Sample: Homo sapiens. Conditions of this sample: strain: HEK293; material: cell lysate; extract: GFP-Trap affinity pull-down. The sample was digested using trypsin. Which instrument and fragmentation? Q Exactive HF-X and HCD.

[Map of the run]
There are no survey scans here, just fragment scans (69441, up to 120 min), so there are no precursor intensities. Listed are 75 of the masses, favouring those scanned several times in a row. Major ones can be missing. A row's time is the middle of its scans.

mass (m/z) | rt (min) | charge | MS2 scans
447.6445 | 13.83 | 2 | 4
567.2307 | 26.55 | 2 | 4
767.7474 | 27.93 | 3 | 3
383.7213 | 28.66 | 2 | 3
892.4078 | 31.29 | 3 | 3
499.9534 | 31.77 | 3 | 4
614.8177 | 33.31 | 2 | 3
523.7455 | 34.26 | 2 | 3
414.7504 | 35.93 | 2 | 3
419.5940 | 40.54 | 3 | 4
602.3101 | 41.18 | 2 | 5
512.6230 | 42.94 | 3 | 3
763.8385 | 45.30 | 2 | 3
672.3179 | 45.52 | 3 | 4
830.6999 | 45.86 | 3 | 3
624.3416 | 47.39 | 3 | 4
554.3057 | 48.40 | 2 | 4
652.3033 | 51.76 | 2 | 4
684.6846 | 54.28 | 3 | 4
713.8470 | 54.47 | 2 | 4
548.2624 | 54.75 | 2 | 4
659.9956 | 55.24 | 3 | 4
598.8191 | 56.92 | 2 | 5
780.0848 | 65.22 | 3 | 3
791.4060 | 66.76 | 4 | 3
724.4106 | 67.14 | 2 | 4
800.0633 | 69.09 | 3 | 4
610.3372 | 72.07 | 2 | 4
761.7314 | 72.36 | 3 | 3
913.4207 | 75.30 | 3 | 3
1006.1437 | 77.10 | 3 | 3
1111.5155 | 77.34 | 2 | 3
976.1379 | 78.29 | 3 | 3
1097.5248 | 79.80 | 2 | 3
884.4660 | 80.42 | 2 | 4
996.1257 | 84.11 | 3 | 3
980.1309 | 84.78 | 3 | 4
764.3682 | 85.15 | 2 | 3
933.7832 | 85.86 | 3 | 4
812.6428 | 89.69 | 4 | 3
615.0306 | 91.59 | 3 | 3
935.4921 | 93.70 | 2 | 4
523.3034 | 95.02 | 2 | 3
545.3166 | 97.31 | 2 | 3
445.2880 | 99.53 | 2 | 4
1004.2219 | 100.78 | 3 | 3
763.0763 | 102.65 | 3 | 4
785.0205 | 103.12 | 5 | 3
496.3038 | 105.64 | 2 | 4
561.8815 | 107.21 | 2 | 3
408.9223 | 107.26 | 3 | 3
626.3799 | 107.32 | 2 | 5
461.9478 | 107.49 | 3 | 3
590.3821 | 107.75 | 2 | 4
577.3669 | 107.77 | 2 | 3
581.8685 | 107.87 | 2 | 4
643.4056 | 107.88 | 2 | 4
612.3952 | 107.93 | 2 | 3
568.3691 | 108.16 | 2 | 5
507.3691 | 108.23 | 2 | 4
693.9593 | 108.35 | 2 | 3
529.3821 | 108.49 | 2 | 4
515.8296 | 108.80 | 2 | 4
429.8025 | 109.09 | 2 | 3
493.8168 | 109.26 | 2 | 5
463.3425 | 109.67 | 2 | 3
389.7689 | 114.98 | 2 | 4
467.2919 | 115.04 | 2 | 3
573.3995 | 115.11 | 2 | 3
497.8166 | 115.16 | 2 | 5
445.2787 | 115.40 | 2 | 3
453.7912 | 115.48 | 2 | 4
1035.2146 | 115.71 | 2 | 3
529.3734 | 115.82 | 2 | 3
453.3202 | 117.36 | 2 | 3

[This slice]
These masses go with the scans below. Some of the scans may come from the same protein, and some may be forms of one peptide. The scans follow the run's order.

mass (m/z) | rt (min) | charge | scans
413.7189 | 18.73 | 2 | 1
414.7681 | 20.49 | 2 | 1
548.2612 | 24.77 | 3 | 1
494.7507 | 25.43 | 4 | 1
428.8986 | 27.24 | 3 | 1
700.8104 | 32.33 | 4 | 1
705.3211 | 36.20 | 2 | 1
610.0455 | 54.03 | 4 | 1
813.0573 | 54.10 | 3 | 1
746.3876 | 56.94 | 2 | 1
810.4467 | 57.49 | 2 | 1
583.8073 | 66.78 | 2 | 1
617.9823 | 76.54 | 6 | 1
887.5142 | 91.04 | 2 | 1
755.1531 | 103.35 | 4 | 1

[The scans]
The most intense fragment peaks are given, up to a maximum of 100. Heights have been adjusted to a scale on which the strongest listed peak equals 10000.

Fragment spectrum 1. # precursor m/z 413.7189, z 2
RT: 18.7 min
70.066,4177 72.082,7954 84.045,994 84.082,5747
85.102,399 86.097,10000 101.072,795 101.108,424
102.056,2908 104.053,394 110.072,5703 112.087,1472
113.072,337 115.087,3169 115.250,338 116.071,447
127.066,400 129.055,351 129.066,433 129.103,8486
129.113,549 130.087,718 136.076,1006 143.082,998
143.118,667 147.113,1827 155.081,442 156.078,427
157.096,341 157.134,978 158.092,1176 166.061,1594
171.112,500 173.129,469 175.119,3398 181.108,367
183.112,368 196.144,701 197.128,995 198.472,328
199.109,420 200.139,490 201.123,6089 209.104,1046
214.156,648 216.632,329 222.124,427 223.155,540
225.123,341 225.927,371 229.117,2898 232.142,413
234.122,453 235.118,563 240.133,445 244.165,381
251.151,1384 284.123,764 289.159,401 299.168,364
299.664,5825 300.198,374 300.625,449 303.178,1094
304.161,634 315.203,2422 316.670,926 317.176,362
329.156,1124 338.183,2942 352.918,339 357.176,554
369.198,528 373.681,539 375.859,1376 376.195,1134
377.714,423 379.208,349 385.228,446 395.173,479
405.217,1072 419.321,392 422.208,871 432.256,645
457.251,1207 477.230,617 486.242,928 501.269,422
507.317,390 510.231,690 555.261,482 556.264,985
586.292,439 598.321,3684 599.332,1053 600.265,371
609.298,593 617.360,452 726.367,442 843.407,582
Assigned peaks: imm. P 70.066, imm. V 72.082, imm. E-H2O 84.045, imm. K-NH3 84.082, imm. K 101.108, imm. E 102.056, y1-H2O 129.103, y1-NH3 130.087, y1 147.113, y2-H2O 200.139, a2 201.123, b2 229.117, internal EPG 284.123, y6++ 299.664, y3 315.203, y5 501.269, y6 598.321
Plausible peptides:
1) VEPGEPAK (prob. 95%)
Protein: UPF0690 protein C1orf52 (C1orf52, Q8N6N3)

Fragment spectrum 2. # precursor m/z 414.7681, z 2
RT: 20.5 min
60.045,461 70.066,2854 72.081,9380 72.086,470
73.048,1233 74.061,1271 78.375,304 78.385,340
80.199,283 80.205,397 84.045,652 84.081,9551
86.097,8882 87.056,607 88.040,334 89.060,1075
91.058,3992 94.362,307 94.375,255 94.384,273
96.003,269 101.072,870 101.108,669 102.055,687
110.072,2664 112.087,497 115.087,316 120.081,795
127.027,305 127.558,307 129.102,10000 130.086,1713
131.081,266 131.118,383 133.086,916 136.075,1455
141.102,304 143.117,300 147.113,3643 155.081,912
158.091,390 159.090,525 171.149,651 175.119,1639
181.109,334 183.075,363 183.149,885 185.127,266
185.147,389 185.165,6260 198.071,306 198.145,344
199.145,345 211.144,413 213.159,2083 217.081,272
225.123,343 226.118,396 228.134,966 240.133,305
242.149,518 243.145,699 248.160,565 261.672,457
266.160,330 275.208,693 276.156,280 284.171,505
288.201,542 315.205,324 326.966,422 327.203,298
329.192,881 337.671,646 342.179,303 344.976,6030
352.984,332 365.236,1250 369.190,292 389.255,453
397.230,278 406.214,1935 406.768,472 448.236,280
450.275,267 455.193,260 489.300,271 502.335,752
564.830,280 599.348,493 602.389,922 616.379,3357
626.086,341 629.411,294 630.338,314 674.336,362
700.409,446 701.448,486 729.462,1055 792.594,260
Assigned peaks: imm. V 72.081, imm. K-NH3 84.081, imm. L/I 86.097, imm. N 87.056, imm. K 101.108, y1-H2O 129.102, y1-NH3 130.086, y1 147.113, a2 185.165, b2 213.159, y2 275.208, b3 327.203, internal NLN 342.179, y6++ 365.236, y3 389.255, y4 502.335, y5-NH3 599.348, y5 616.379, y6 729.462
Plausible peptides:
1) VLNLNKK (prob. 99%)
Protein: Nuclear prelamin A recognition factor (NARF, Q9UHQ1)

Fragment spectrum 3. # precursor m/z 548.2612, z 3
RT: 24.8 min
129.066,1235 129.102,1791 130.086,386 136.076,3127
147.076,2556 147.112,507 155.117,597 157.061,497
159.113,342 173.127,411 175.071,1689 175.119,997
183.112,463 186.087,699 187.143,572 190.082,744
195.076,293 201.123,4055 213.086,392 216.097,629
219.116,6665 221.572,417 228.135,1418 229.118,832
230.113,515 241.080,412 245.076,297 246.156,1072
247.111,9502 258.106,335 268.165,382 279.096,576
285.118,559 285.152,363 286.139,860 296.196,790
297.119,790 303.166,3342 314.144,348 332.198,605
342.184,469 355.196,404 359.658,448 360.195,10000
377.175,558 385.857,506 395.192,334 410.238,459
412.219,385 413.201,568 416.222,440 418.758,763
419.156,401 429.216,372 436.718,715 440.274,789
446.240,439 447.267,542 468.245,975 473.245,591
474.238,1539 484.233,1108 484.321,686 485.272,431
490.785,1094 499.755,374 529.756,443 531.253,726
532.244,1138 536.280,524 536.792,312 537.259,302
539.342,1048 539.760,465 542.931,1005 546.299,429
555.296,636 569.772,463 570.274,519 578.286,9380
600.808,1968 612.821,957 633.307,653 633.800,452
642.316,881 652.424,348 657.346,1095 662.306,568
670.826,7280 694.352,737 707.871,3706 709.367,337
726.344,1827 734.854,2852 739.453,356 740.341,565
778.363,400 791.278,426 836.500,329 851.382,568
Assigned peaks: a2 147.076, b2-H2O 157.061, b2 175.071, y1 175.119, b3-H2O 285.118, internal QGQ 314.144, y4 416.222, y8++ 436.718, y5 473.245, y9++ 529.756, y10-NH3++ 569.772, y10-NH3++ iso1 570.274, y10++ 578.286, y11-H2O++ 633.307, y11-NH3++ 633.800, y11++ 642.316, y12-NH3++ 662.306, y12++ 670.826, y13-NH3++ 726.344, y13++ 734.854, internal PWRDQG 740.341, y14++ 778.363
Plausible peptides:
1) SSQGQPWRDQGPGSR (prob. 99%)
Protein: Constitutive coactivator of peroxisome proliferator-activated receptor gamma (FAM120B, Q96EK7)
Likely co-fragmented peptide: QEYDESGPSIVHRK (3+, m/z 548.94): y1 147.112, b2 258.106, y3 440.274, y4 539.342, y5 652.424, y6 739.453

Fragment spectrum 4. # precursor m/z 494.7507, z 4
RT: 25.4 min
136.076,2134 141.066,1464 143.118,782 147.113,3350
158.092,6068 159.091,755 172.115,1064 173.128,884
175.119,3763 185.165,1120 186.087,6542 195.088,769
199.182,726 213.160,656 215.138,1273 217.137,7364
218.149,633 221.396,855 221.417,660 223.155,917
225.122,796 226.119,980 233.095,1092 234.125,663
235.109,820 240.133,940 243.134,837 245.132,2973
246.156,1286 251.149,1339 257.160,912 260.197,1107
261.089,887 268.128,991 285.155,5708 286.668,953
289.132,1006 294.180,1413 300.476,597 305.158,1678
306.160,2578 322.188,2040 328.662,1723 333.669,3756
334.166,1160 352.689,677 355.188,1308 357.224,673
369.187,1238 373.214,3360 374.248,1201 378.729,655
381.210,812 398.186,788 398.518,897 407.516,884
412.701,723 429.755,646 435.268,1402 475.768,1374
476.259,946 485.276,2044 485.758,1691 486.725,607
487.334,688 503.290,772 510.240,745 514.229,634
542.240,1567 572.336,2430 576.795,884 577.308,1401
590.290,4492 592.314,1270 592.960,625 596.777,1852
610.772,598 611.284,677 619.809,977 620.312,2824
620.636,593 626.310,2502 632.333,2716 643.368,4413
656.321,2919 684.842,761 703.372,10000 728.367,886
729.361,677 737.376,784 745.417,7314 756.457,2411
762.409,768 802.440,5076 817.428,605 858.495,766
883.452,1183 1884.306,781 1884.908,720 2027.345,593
Assigned peaks: y1-NH3 158.092, a2 173.128, y1 175.119, y4++ 286.668, b5++ 305.158, y2 322.188, b6++ 333.669, b3 357.224, b7++ 369.187, y6++ 378.729, b12+++ 407.516, b8++ 412.701, y3 435.268, y8++ 475.768, internal TRHD 510.240, b11++ 542.240, y4 572.336, y10++ 576.795, b12++ 610.772, y11++ 620.312, y17+++ 626.310, y5 643.368, b7 737.376, y6 756.457
Plausible peptides:
1) VTRHDGASSDGHLAHIFR (prob. 99%)
Protein: Nuclear prelamin A recognition factor (NARF, Q9UHQ1)
Likely co-fragmented peptide: NAVLNTEAR (2+, m/z 494.26): b2 186.087, y2 246.156, b3 285.155, y5 590.290, y6 703.372, y7 802.440

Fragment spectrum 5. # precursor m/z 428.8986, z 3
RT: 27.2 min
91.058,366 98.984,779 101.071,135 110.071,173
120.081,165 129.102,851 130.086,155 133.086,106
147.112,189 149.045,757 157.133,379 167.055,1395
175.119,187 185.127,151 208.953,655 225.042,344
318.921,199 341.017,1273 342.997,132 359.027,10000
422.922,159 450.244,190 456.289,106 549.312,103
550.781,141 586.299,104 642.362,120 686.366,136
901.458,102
Assigned peaks: imm. Q 101.071, imm. H 110.071, imm. F 120.081, a2 157.133, y1 175.119, b2 185.127, y4 450.244, y5 549.312, y10++ 550.781, y11++ 586.299, y6 686.366, y8 901.458
Plausible peptides:
1) LAAQSQHVGFAR (prob. 90%)
Protein: Zinc finger MYM-type protein 4 (ZMYM4, Q5VZL5)

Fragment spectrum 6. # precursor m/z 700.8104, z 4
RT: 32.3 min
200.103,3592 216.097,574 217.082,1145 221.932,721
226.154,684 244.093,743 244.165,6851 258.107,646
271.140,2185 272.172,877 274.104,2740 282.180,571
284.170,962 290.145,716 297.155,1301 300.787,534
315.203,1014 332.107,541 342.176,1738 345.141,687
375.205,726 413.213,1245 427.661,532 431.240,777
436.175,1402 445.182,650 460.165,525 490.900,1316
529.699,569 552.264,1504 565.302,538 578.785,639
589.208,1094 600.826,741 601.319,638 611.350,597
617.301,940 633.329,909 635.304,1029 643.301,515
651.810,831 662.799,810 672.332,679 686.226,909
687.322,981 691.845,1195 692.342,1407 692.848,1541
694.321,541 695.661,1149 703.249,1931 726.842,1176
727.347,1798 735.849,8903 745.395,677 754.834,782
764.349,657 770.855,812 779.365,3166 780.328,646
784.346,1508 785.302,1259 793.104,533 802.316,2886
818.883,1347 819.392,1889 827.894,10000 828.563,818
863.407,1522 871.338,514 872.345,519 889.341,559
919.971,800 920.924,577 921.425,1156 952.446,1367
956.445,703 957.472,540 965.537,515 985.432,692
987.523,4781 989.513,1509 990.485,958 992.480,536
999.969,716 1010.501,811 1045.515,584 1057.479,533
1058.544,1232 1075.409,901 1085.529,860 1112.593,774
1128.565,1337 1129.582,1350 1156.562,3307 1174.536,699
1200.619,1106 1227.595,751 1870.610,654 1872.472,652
Assigned peaks: internal AQ 200.103, internal DQ-CO 216.097, b2 217.082, internal DQ 244.093, internal QE 258.107, internal SAD 274.104, y2 284.170, internal PAQ 297.155, b3 332.107, internal SADA 345.141, y3 431.240, b4 460.165, y13+++ 490.900, y15+++ 552.264, b5 589.208, y5 617.301, y11-NH3++ 643.301, y11++ 651.810, b6-NH3 686.226, y12++ 687.322, b6 703.249, y13-H2O++ 726.842, y13-NH3++ 727.347, y13++ 735.849, y6 745.395, y14-NH3++ 770.855, y14++ 779.365, b7-NH3 785.302, b7 802.316, y15-H2O++ 818.883, y15-H2O++ iso1 819.392, y15++ 827.894, y16++ 863.407, b8-H2O 871.338, b8-H2O iso1 872.345, b8 889.341, y17++ 920.924, y17++ iso1 921.425, y18++ 956.445, y19++ 999.969, y9 1045.515, b10 1075.409, y10 1174.536
Plausible peptides:
1) TDDQENVSADAPSPAQENGEKGEFHK (prob. 99%)
Protein: Nuclear prelamin A recognition factor (NARF, Q9UHQ1)

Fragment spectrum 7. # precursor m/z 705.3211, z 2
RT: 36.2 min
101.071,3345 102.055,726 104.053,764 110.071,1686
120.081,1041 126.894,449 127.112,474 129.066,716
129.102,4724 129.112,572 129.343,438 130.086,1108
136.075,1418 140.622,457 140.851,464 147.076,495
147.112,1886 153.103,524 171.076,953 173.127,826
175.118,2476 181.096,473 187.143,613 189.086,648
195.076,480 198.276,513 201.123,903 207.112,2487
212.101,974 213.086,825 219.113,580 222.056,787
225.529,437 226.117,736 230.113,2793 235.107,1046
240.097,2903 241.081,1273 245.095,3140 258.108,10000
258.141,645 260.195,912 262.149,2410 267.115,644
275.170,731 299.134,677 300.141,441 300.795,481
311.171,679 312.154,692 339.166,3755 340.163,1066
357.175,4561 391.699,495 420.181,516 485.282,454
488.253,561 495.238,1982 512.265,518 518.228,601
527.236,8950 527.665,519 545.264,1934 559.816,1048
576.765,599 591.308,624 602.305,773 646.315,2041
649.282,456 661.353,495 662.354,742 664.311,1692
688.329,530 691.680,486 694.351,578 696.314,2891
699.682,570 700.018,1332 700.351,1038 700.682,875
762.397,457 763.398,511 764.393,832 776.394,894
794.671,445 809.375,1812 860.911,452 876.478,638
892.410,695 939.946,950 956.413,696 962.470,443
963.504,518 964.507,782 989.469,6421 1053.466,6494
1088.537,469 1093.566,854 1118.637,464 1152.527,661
Assigned peaks: a1 101.071, imm. E 102.055, imm. M 104.053, imm. R 129.112, imm. Y 136.075, y1 175.118, a2 230.113, b2-H2O 240.097, b2-NH3 241.081, internal PM(ox) 245.095, b2 258.108, y2 262.149, b3-H2O 339.166, b3 357.175, y4 488.253, y9-CH4SO++ 495.238, y9-H2O++ 518.228, y9++ 527.236, y5 545.264, y10++ 576.765, y6 646.315, precursor-H2O++ 696.314, y7 809.375, y8-CH4SO 892.410, y8 956.413, y9-CH4SO 989.469, y9 1053.466, y10-CH4SO 1088.537, y10 1152.527
Plausible peptides:
1) QEVPM(ox)YTGPESR (prob. 98%)
Protein: Constitutive coactivator of peroxisome proliferator-activated receptor gamma (FAM120B, Q96EK7)

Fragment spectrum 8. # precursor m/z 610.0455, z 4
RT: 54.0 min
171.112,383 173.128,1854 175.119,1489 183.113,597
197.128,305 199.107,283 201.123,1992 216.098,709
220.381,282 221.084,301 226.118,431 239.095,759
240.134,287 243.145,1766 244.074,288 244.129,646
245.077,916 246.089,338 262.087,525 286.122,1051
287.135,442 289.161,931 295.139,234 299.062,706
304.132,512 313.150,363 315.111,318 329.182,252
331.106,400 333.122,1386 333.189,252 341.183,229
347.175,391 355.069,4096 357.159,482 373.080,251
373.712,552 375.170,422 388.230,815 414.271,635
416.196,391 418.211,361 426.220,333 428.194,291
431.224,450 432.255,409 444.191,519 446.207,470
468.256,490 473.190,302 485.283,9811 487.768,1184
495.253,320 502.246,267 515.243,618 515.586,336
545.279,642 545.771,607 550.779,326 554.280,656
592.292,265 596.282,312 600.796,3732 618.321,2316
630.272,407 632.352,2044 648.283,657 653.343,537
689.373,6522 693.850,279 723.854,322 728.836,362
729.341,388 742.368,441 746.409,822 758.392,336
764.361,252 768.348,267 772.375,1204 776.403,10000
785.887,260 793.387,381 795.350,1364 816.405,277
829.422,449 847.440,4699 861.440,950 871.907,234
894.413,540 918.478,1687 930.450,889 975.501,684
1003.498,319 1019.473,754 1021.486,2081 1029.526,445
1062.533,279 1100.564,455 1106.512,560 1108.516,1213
Assigned peaks: y1 175.119, b2-H2O 226.118, b2 244.129, y2 289.161, b3-H2O 313.150, y3 426.220, y13+++ 515.243, y9++ 550.779, y4 554.280, b6-H2O 630.272, b6 648.283, y5 653.343, y12++ 723.854, y13++ 772.375, b7 795.350, y6 816.405, b8 894.413, y7 930.450, y8 1029.526, y9 1100.564
Plausible peptides:
1) KDSETSFVPTNMAVNYVQHNR (prob. 90%)
Protein: Splicing factor C9orf78 (C9orf78, Q9NZ63)

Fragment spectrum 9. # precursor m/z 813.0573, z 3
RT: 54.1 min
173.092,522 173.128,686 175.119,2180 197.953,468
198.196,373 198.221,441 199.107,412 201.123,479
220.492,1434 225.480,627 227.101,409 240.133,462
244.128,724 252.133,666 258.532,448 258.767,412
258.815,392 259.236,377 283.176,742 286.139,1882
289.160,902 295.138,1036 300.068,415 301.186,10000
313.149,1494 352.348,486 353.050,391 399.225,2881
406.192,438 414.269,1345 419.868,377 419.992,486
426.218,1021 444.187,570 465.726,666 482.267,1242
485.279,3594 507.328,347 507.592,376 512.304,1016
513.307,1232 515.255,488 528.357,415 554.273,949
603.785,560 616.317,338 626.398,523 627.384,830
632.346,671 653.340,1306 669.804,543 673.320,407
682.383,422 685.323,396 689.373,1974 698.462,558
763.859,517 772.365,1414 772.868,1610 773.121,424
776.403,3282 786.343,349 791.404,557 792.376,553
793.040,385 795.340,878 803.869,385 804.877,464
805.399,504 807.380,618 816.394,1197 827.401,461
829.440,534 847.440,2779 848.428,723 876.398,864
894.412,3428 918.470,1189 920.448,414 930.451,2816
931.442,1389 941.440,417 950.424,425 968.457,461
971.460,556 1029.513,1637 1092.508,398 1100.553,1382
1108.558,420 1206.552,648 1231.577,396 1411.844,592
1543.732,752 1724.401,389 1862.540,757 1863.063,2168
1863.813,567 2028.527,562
Same neutral mass as scan 8, in a different charge state and at about the same time. Shared peaks include that scan's y3, y4, y5, y6, y7, y8, y9 and y13++.
Assigned peaks: y1 175.119, b2-NH3 227.101, b2 244.128, y2 289.160, b3-H2O 313.149, y3 426.218, internal PTNM 444.187, y7++ 465.726, y8++ 515.255, y4 554.273, b11++ 603.785, y5 653.340, y11++ 673.320, y13-NH3++ 763.859, y13++ 772.365, y13++ iso1 772.868, b7 795.340, precursor-NH3+++ 807.380, y6 816.394, b8-H2O 876.398, b8 894.412, y7 930.451, y8 1029.513, b10 1092.508, y9 1100.553, b11 1206.552, y10 1231.577, y13 1543.732
Plausible peptides:
1) KDSETSFVPTNMAVNYVQHNR (prob. 99%)
Protein: Splicing factor C9orf78 (C9orf78, Q9NZ63)

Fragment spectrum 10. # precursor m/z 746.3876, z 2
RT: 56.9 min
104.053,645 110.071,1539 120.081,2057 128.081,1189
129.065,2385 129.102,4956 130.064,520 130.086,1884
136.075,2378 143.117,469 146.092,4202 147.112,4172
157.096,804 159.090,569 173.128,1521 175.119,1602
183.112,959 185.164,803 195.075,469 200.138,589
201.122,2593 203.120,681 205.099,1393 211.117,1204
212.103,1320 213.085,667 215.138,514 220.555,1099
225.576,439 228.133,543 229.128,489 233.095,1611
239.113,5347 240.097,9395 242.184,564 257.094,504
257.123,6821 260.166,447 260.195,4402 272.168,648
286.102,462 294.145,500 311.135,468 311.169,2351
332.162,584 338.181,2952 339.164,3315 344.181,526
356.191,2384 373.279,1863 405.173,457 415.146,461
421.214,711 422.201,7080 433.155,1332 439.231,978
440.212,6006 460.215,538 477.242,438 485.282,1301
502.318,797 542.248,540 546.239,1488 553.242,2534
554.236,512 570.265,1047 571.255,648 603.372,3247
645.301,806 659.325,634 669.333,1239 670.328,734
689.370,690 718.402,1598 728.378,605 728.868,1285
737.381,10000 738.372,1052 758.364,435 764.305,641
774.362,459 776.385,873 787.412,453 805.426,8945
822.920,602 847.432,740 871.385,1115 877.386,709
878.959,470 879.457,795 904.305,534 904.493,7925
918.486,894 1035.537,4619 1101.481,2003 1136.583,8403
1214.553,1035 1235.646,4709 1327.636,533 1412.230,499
Assigned peaks: imm. M 104.053, y1-H2O 129.102, y1-NH3 130.086, y1 147.112, internal VT-CO 173.128, internal VT-H2O 183.112, internal QV-CO 200.138, internal VT 201.122, internal TM-CO 205.099, internal QV 228.133, a2 229.128, internal TM 233.095, b2-H2O 239.113, b2-NH3 240.097, y2-H2O 242.184, b2 257.123, y2 260.195, internal VTM 332.162, b3-H2O 338.181, b3-NH3 339.164, internal TEI 344.181, b3 356.191, y3 373.279, internal SDTE 433.155, b4-H2O 439.231, b4-NH3 440.212, y4 502.318, b5-H2O 570.265, b5-NH3 571.255, y5 603.372, b6-H2O 669.333, precursor-H2O++ 737.381, y7-H2O 787.412, y7 805.426, b8-H2O 871.385, y8 904.493, y9 1035.537, b10-H2O 1101.481, y10 1136.583, y11 1235.646
Plausible peptides:
1) QQVTMVSDTEILK (prob. 99%)
Protein: Constitutive coactivator of peroxisome proliferator-activated receptor gamma (FAM120B, Q96EK7)

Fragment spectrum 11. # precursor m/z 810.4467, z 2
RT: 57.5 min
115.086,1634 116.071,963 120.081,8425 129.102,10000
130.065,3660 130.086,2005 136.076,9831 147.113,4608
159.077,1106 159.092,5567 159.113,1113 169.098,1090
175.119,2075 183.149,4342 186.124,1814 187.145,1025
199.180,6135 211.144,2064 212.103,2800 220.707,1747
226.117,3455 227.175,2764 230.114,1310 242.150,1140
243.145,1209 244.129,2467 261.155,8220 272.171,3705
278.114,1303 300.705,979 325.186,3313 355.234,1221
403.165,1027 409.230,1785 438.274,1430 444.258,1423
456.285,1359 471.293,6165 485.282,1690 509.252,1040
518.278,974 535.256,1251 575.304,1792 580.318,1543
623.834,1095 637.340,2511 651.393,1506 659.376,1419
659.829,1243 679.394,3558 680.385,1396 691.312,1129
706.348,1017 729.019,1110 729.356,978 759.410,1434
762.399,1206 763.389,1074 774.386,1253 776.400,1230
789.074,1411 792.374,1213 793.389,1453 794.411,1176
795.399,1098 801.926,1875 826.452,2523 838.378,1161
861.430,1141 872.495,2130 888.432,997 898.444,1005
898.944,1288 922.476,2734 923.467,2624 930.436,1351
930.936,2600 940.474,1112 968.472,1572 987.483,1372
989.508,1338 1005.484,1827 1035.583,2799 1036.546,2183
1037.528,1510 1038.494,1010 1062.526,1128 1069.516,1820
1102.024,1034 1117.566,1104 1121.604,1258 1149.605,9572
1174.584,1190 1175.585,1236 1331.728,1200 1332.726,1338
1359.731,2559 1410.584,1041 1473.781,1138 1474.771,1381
Assigned peaks: imm. F 120.081, y1-H2O 129.102, y1-NH3 130.086, imm. Y 136.076, y1 147.113, a2 159.113, b2-H2O 169.098, y2-H2O 243.145, y2-NH3 244.129, y2 261.155, internal NPL 325.186, b4 444.258, y4 471.293, b9++ 518.278, b10++ 575.304, y10-NH3++ 580.318, b11++ 623.834, b12++ 680.385, b7 759.410, precursor-NH3++ 801.926, b8 872.495, a10 1121.604, b10 1149.605, y11 1332.726, b12 1359.731, b13 1473.781
Plausible peptides:
1) SVTRPAFLYNPLNK (prob. 99%)
Protein: UPF0690 protein C1orf52 (C1orf52, Q8N6N3)

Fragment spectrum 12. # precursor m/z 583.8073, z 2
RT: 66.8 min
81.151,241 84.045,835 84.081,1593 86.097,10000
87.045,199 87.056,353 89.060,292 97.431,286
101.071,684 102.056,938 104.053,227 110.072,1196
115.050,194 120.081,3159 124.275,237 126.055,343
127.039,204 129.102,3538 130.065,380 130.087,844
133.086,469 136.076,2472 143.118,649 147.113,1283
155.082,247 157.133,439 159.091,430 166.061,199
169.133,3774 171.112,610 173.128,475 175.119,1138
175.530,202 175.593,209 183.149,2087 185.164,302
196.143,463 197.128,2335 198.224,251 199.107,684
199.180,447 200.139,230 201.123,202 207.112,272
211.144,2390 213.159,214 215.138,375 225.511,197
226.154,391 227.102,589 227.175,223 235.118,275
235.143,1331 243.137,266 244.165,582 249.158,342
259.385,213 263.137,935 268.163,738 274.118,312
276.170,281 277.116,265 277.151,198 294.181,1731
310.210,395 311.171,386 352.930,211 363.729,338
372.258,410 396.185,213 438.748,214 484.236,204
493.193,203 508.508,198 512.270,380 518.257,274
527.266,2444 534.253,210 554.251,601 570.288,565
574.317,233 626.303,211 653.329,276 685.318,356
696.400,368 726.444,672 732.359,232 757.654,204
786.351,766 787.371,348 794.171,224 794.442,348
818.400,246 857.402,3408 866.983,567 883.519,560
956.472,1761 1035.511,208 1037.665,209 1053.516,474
Assigned peaks: imm. E-H2O 84.045, imm. K-NH3 84.081, imm. L/I 86.097, imm. E 102.056, imm. F 120.081, y1-H2O 129.102, y1-NH3 130.087, internal VA-CO 143.118, y1 147.113, internal PV-CO 169.133, internal VA 171.112, a2 183.149, internal PV 197.128, b2 211.144, internal PVA 268.163, y2-H2O 276.170, internal FE 277.116, y2-NH3 277.151, y2 294.181, b3 310.210, internal PVATD 484.236, internal TDFE 493.193, y9-H2O++ 518.257, y9++ 527.266, y4 570.288, y5 685.318, y7 857.402, y8 956.472, y9-H2O 1035.511, y9 1053.516
Plausible peptides:
1) LPVATDFEFK (prob. 99%)
Protein: Constitutive coactivator of peroxisome proliferator-activated receptor gamma (FAM120B, Q96EK7)

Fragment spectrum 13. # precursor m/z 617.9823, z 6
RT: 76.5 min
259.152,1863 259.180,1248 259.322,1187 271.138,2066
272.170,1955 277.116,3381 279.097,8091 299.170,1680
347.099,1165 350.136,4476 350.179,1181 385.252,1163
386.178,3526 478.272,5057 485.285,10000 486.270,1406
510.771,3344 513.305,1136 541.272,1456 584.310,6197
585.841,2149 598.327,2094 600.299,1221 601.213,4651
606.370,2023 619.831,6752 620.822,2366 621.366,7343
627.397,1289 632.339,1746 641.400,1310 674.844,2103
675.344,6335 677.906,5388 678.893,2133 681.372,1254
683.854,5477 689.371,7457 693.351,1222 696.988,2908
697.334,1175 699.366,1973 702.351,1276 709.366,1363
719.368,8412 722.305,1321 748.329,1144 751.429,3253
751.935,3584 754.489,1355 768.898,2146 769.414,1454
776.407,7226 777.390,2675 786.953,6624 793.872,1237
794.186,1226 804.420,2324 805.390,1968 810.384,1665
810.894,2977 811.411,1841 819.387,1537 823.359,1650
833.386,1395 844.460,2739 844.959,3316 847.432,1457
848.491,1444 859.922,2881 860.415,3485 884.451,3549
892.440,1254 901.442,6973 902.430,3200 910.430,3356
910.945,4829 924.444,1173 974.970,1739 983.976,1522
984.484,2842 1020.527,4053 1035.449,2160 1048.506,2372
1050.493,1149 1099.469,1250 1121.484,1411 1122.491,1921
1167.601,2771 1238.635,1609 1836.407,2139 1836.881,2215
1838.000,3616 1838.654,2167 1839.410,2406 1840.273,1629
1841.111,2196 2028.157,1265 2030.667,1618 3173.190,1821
Assigned peaks: internal AQA 271.138, internal VAQ 299.170, b3 386.178, y4 478.272, y9++ 510.771, y10++ 584.310, b5 598.327, y5 606.370, y11++ 619.831, y12-H2O++ 674.844, y12-NH3++ 675.344, b6-H2O 681.372, y12++ 683.854, b6 699.366, y13++ 719.368, y14++ 768.898, y15++ 804.420, b16++ 810.384, y7 848.491, b17++ 859.922, y16-NH3++ 860.415, b9 884.451, b18-H2O++ 901.442, b18++ 910.430, b19-H2O++ 974.970, b19++ 983.976, y18-NH3++ 984.484, y9 1020.527, b20++ 1048.506, y10 1167.601, y11 1238.635
Plausible peptides:
1) FTHVLTAGGIGPTHDDVTFEAVAQAFGDELKPHPK (prob. 90%)
Protein: FAD synthase (FLAD1, Q8NFF5)

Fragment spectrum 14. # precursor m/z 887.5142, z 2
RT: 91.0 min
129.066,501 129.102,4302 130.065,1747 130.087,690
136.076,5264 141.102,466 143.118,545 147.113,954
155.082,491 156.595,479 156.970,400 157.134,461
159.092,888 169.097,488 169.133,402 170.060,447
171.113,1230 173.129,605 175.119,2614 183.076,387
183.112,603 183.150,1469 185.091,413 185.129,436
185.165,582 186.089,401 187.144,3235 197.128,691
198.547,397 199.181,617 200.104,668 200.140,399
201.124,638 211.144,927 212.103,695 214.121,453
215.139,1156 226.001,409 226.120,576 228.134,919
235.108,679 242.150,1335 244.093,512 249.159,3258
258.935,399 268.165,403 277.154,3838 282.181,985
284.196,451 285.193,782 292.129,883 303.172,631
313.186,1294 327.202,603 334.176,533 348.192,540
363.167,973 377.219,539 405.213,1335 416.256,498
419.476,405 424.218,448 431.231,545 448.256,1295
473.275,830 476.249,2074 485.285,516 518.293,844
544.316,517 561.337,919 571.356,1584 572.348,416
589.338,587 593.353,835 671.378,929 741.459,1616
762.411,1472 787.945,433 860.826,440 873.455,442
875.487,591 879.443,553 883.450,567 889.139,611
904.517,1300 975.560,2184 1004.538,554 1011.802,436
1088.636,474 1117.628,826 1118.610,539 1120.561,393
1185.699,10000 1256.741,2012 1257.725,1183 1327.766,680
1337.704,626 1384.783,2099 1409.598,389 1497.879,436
Assigned peaks: imm. Y 136.076, y1 175.119, internal GAA 200.104, internal IGA 242.150, a2 249.159, internal GLP 268.165, b2 277.154, internal API 282.181, internal LIG 284.196, internal AYG 292.129, internal IGAA 313.186, internal YGL 334.176, internal IAY 348.192, internal IAYG 405.213, internal YGLP 431.231, b5 518.293, a6 561.337, y5 571.356, b6 589.338, y11++ 593.353, y7 741.459, y8 904.517, y9 975.560, y10 1088.636, y11 1185.699, y12 1256.741, y13 1327.766, y14 1384.783, y15 1497.879
Plausible peptides:
1) YLIGAAPIAYGLPVSLR (prob. 99%)
Protein: Separin (ESPL1, Q14674)

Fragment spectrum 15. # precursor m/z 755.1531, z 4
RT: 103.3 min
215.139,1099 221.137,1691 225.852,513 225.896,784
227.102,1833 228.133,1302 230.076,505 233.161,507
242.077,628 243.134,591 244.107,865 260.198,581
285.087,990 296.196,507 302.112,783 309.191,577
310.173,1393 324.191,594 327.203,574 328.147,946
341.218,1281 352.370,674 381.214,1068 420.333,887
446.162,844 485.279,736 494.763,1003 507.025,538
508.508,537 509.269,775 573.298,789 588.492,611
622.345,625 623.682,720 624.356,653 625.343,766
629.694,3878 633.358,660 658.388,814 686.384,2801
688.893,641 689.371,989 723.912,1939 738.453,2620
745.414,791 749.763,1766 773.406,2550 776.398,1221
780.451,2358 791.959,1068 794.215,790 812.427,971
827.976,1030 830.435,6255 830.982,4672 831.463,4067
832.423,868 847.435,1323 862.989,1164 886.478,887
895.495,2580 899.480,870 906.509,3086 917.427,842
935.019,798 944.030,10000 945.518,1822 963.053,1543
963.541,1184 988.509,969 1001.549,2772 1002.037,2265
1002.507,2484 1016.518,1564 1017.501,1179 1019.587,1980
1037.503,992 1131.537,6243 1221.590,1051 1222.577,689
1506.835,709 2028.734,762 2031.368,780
Assigned peaks: b2 215.139, internal PE 227.102, internal EL 243.134, internal GW 244.107, internal WD 302.112, y2 310.173, internal PET 328.147, y3 381.214, internal SGWD 446.162, y4 509.269, b5 573.298, y5 622.345, y16+++ 629.694, a6 658.388, b6 686.384, y12++ 723.912, a7 745.414, b7 773.406, y13++ 780.451, b8-H2O 812.427, b8 830.435, y14++ 830.982, y15++ 895.495, y16-H2O++ 935.019, y16++ 944.030, y17++ 1001.549, b9 1016.518, b10 1131.537
Plausible peptides:
1) TLRDSLSGWDPETLALLLREELQAYK (prob. 99%)
Protein: Separin (ESPL1, Q14674)

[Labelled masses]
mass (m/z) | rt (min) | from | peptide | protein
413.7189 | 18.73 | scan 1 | VEPGEPAK | C1orf52
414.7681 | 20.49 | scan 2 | VLNLNKK | NARF
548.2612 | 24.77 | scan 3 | SSQGQPWRDQGPGSR | FAM120B
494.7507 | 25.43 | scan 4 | VTRHDGASSDGHLAHIFR | NARF
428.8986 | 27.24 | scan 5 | LAAQSQHVGFAR | ZMYM4
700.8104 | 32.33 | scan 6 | TDDQENVSADAPSPAQENGEKGEFHK | NARF
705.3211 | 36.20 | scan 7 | QEVPM(ox)YTGPESR | FAM120B
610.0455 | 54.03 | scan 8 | KDSETSFVPTNMAVNYVQHNR | C9orf78
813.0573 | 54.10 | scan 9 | KDSETSFVPTNMAVNYVQHNR | C9orf78
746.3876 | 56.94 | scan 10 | QQVTMVSDTEILK | FAM120B
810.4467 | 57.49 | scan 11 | SVTRPAFLYNPLNK | C1orf52
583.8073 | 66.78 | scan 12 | LPVATDFEFK | FAM120B
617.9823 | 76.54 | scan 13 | FTHVLTAGGIGPTHDDVTFEAVAQAFGDELKPHPK | FLAD1
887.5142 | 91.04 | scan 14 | YLIGAAPIAYGLPVSLR | ESPL1
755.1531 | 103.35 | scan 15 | TLRDSLSGWDPETLALLLREELQAYK | ESPL1

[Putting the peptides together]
- Scans 1 and 11: 2 peptides of UPF0690 protein C1orf52 (C1orf52, Q8N6N3). These scans cover residues 65-78 and 172-179 of its 182 residues.
- Scans 2, 4 and 6: 3 peptides of Nuclear prelamin A recognition factor (NARF, Q9UHQ1). These scans cover residues 17-42, 79-85 and 287-304 of its 456 residues.
- Scans 3, 7, 10 and 12: 4 peptides of Constitutive coactivator of peroxisome proliferator-activated receptor gamma (FAM120B, Q96EK7). These scans cover residues 459-470, 532-541, 566-578 and 886-900 of its 910 residues.
- Scans 14 and 15: 2 peptides of Separin (ESPL1, Q14674). These scans cover residues 568-593 and 2104-2120 of its 2120 residues.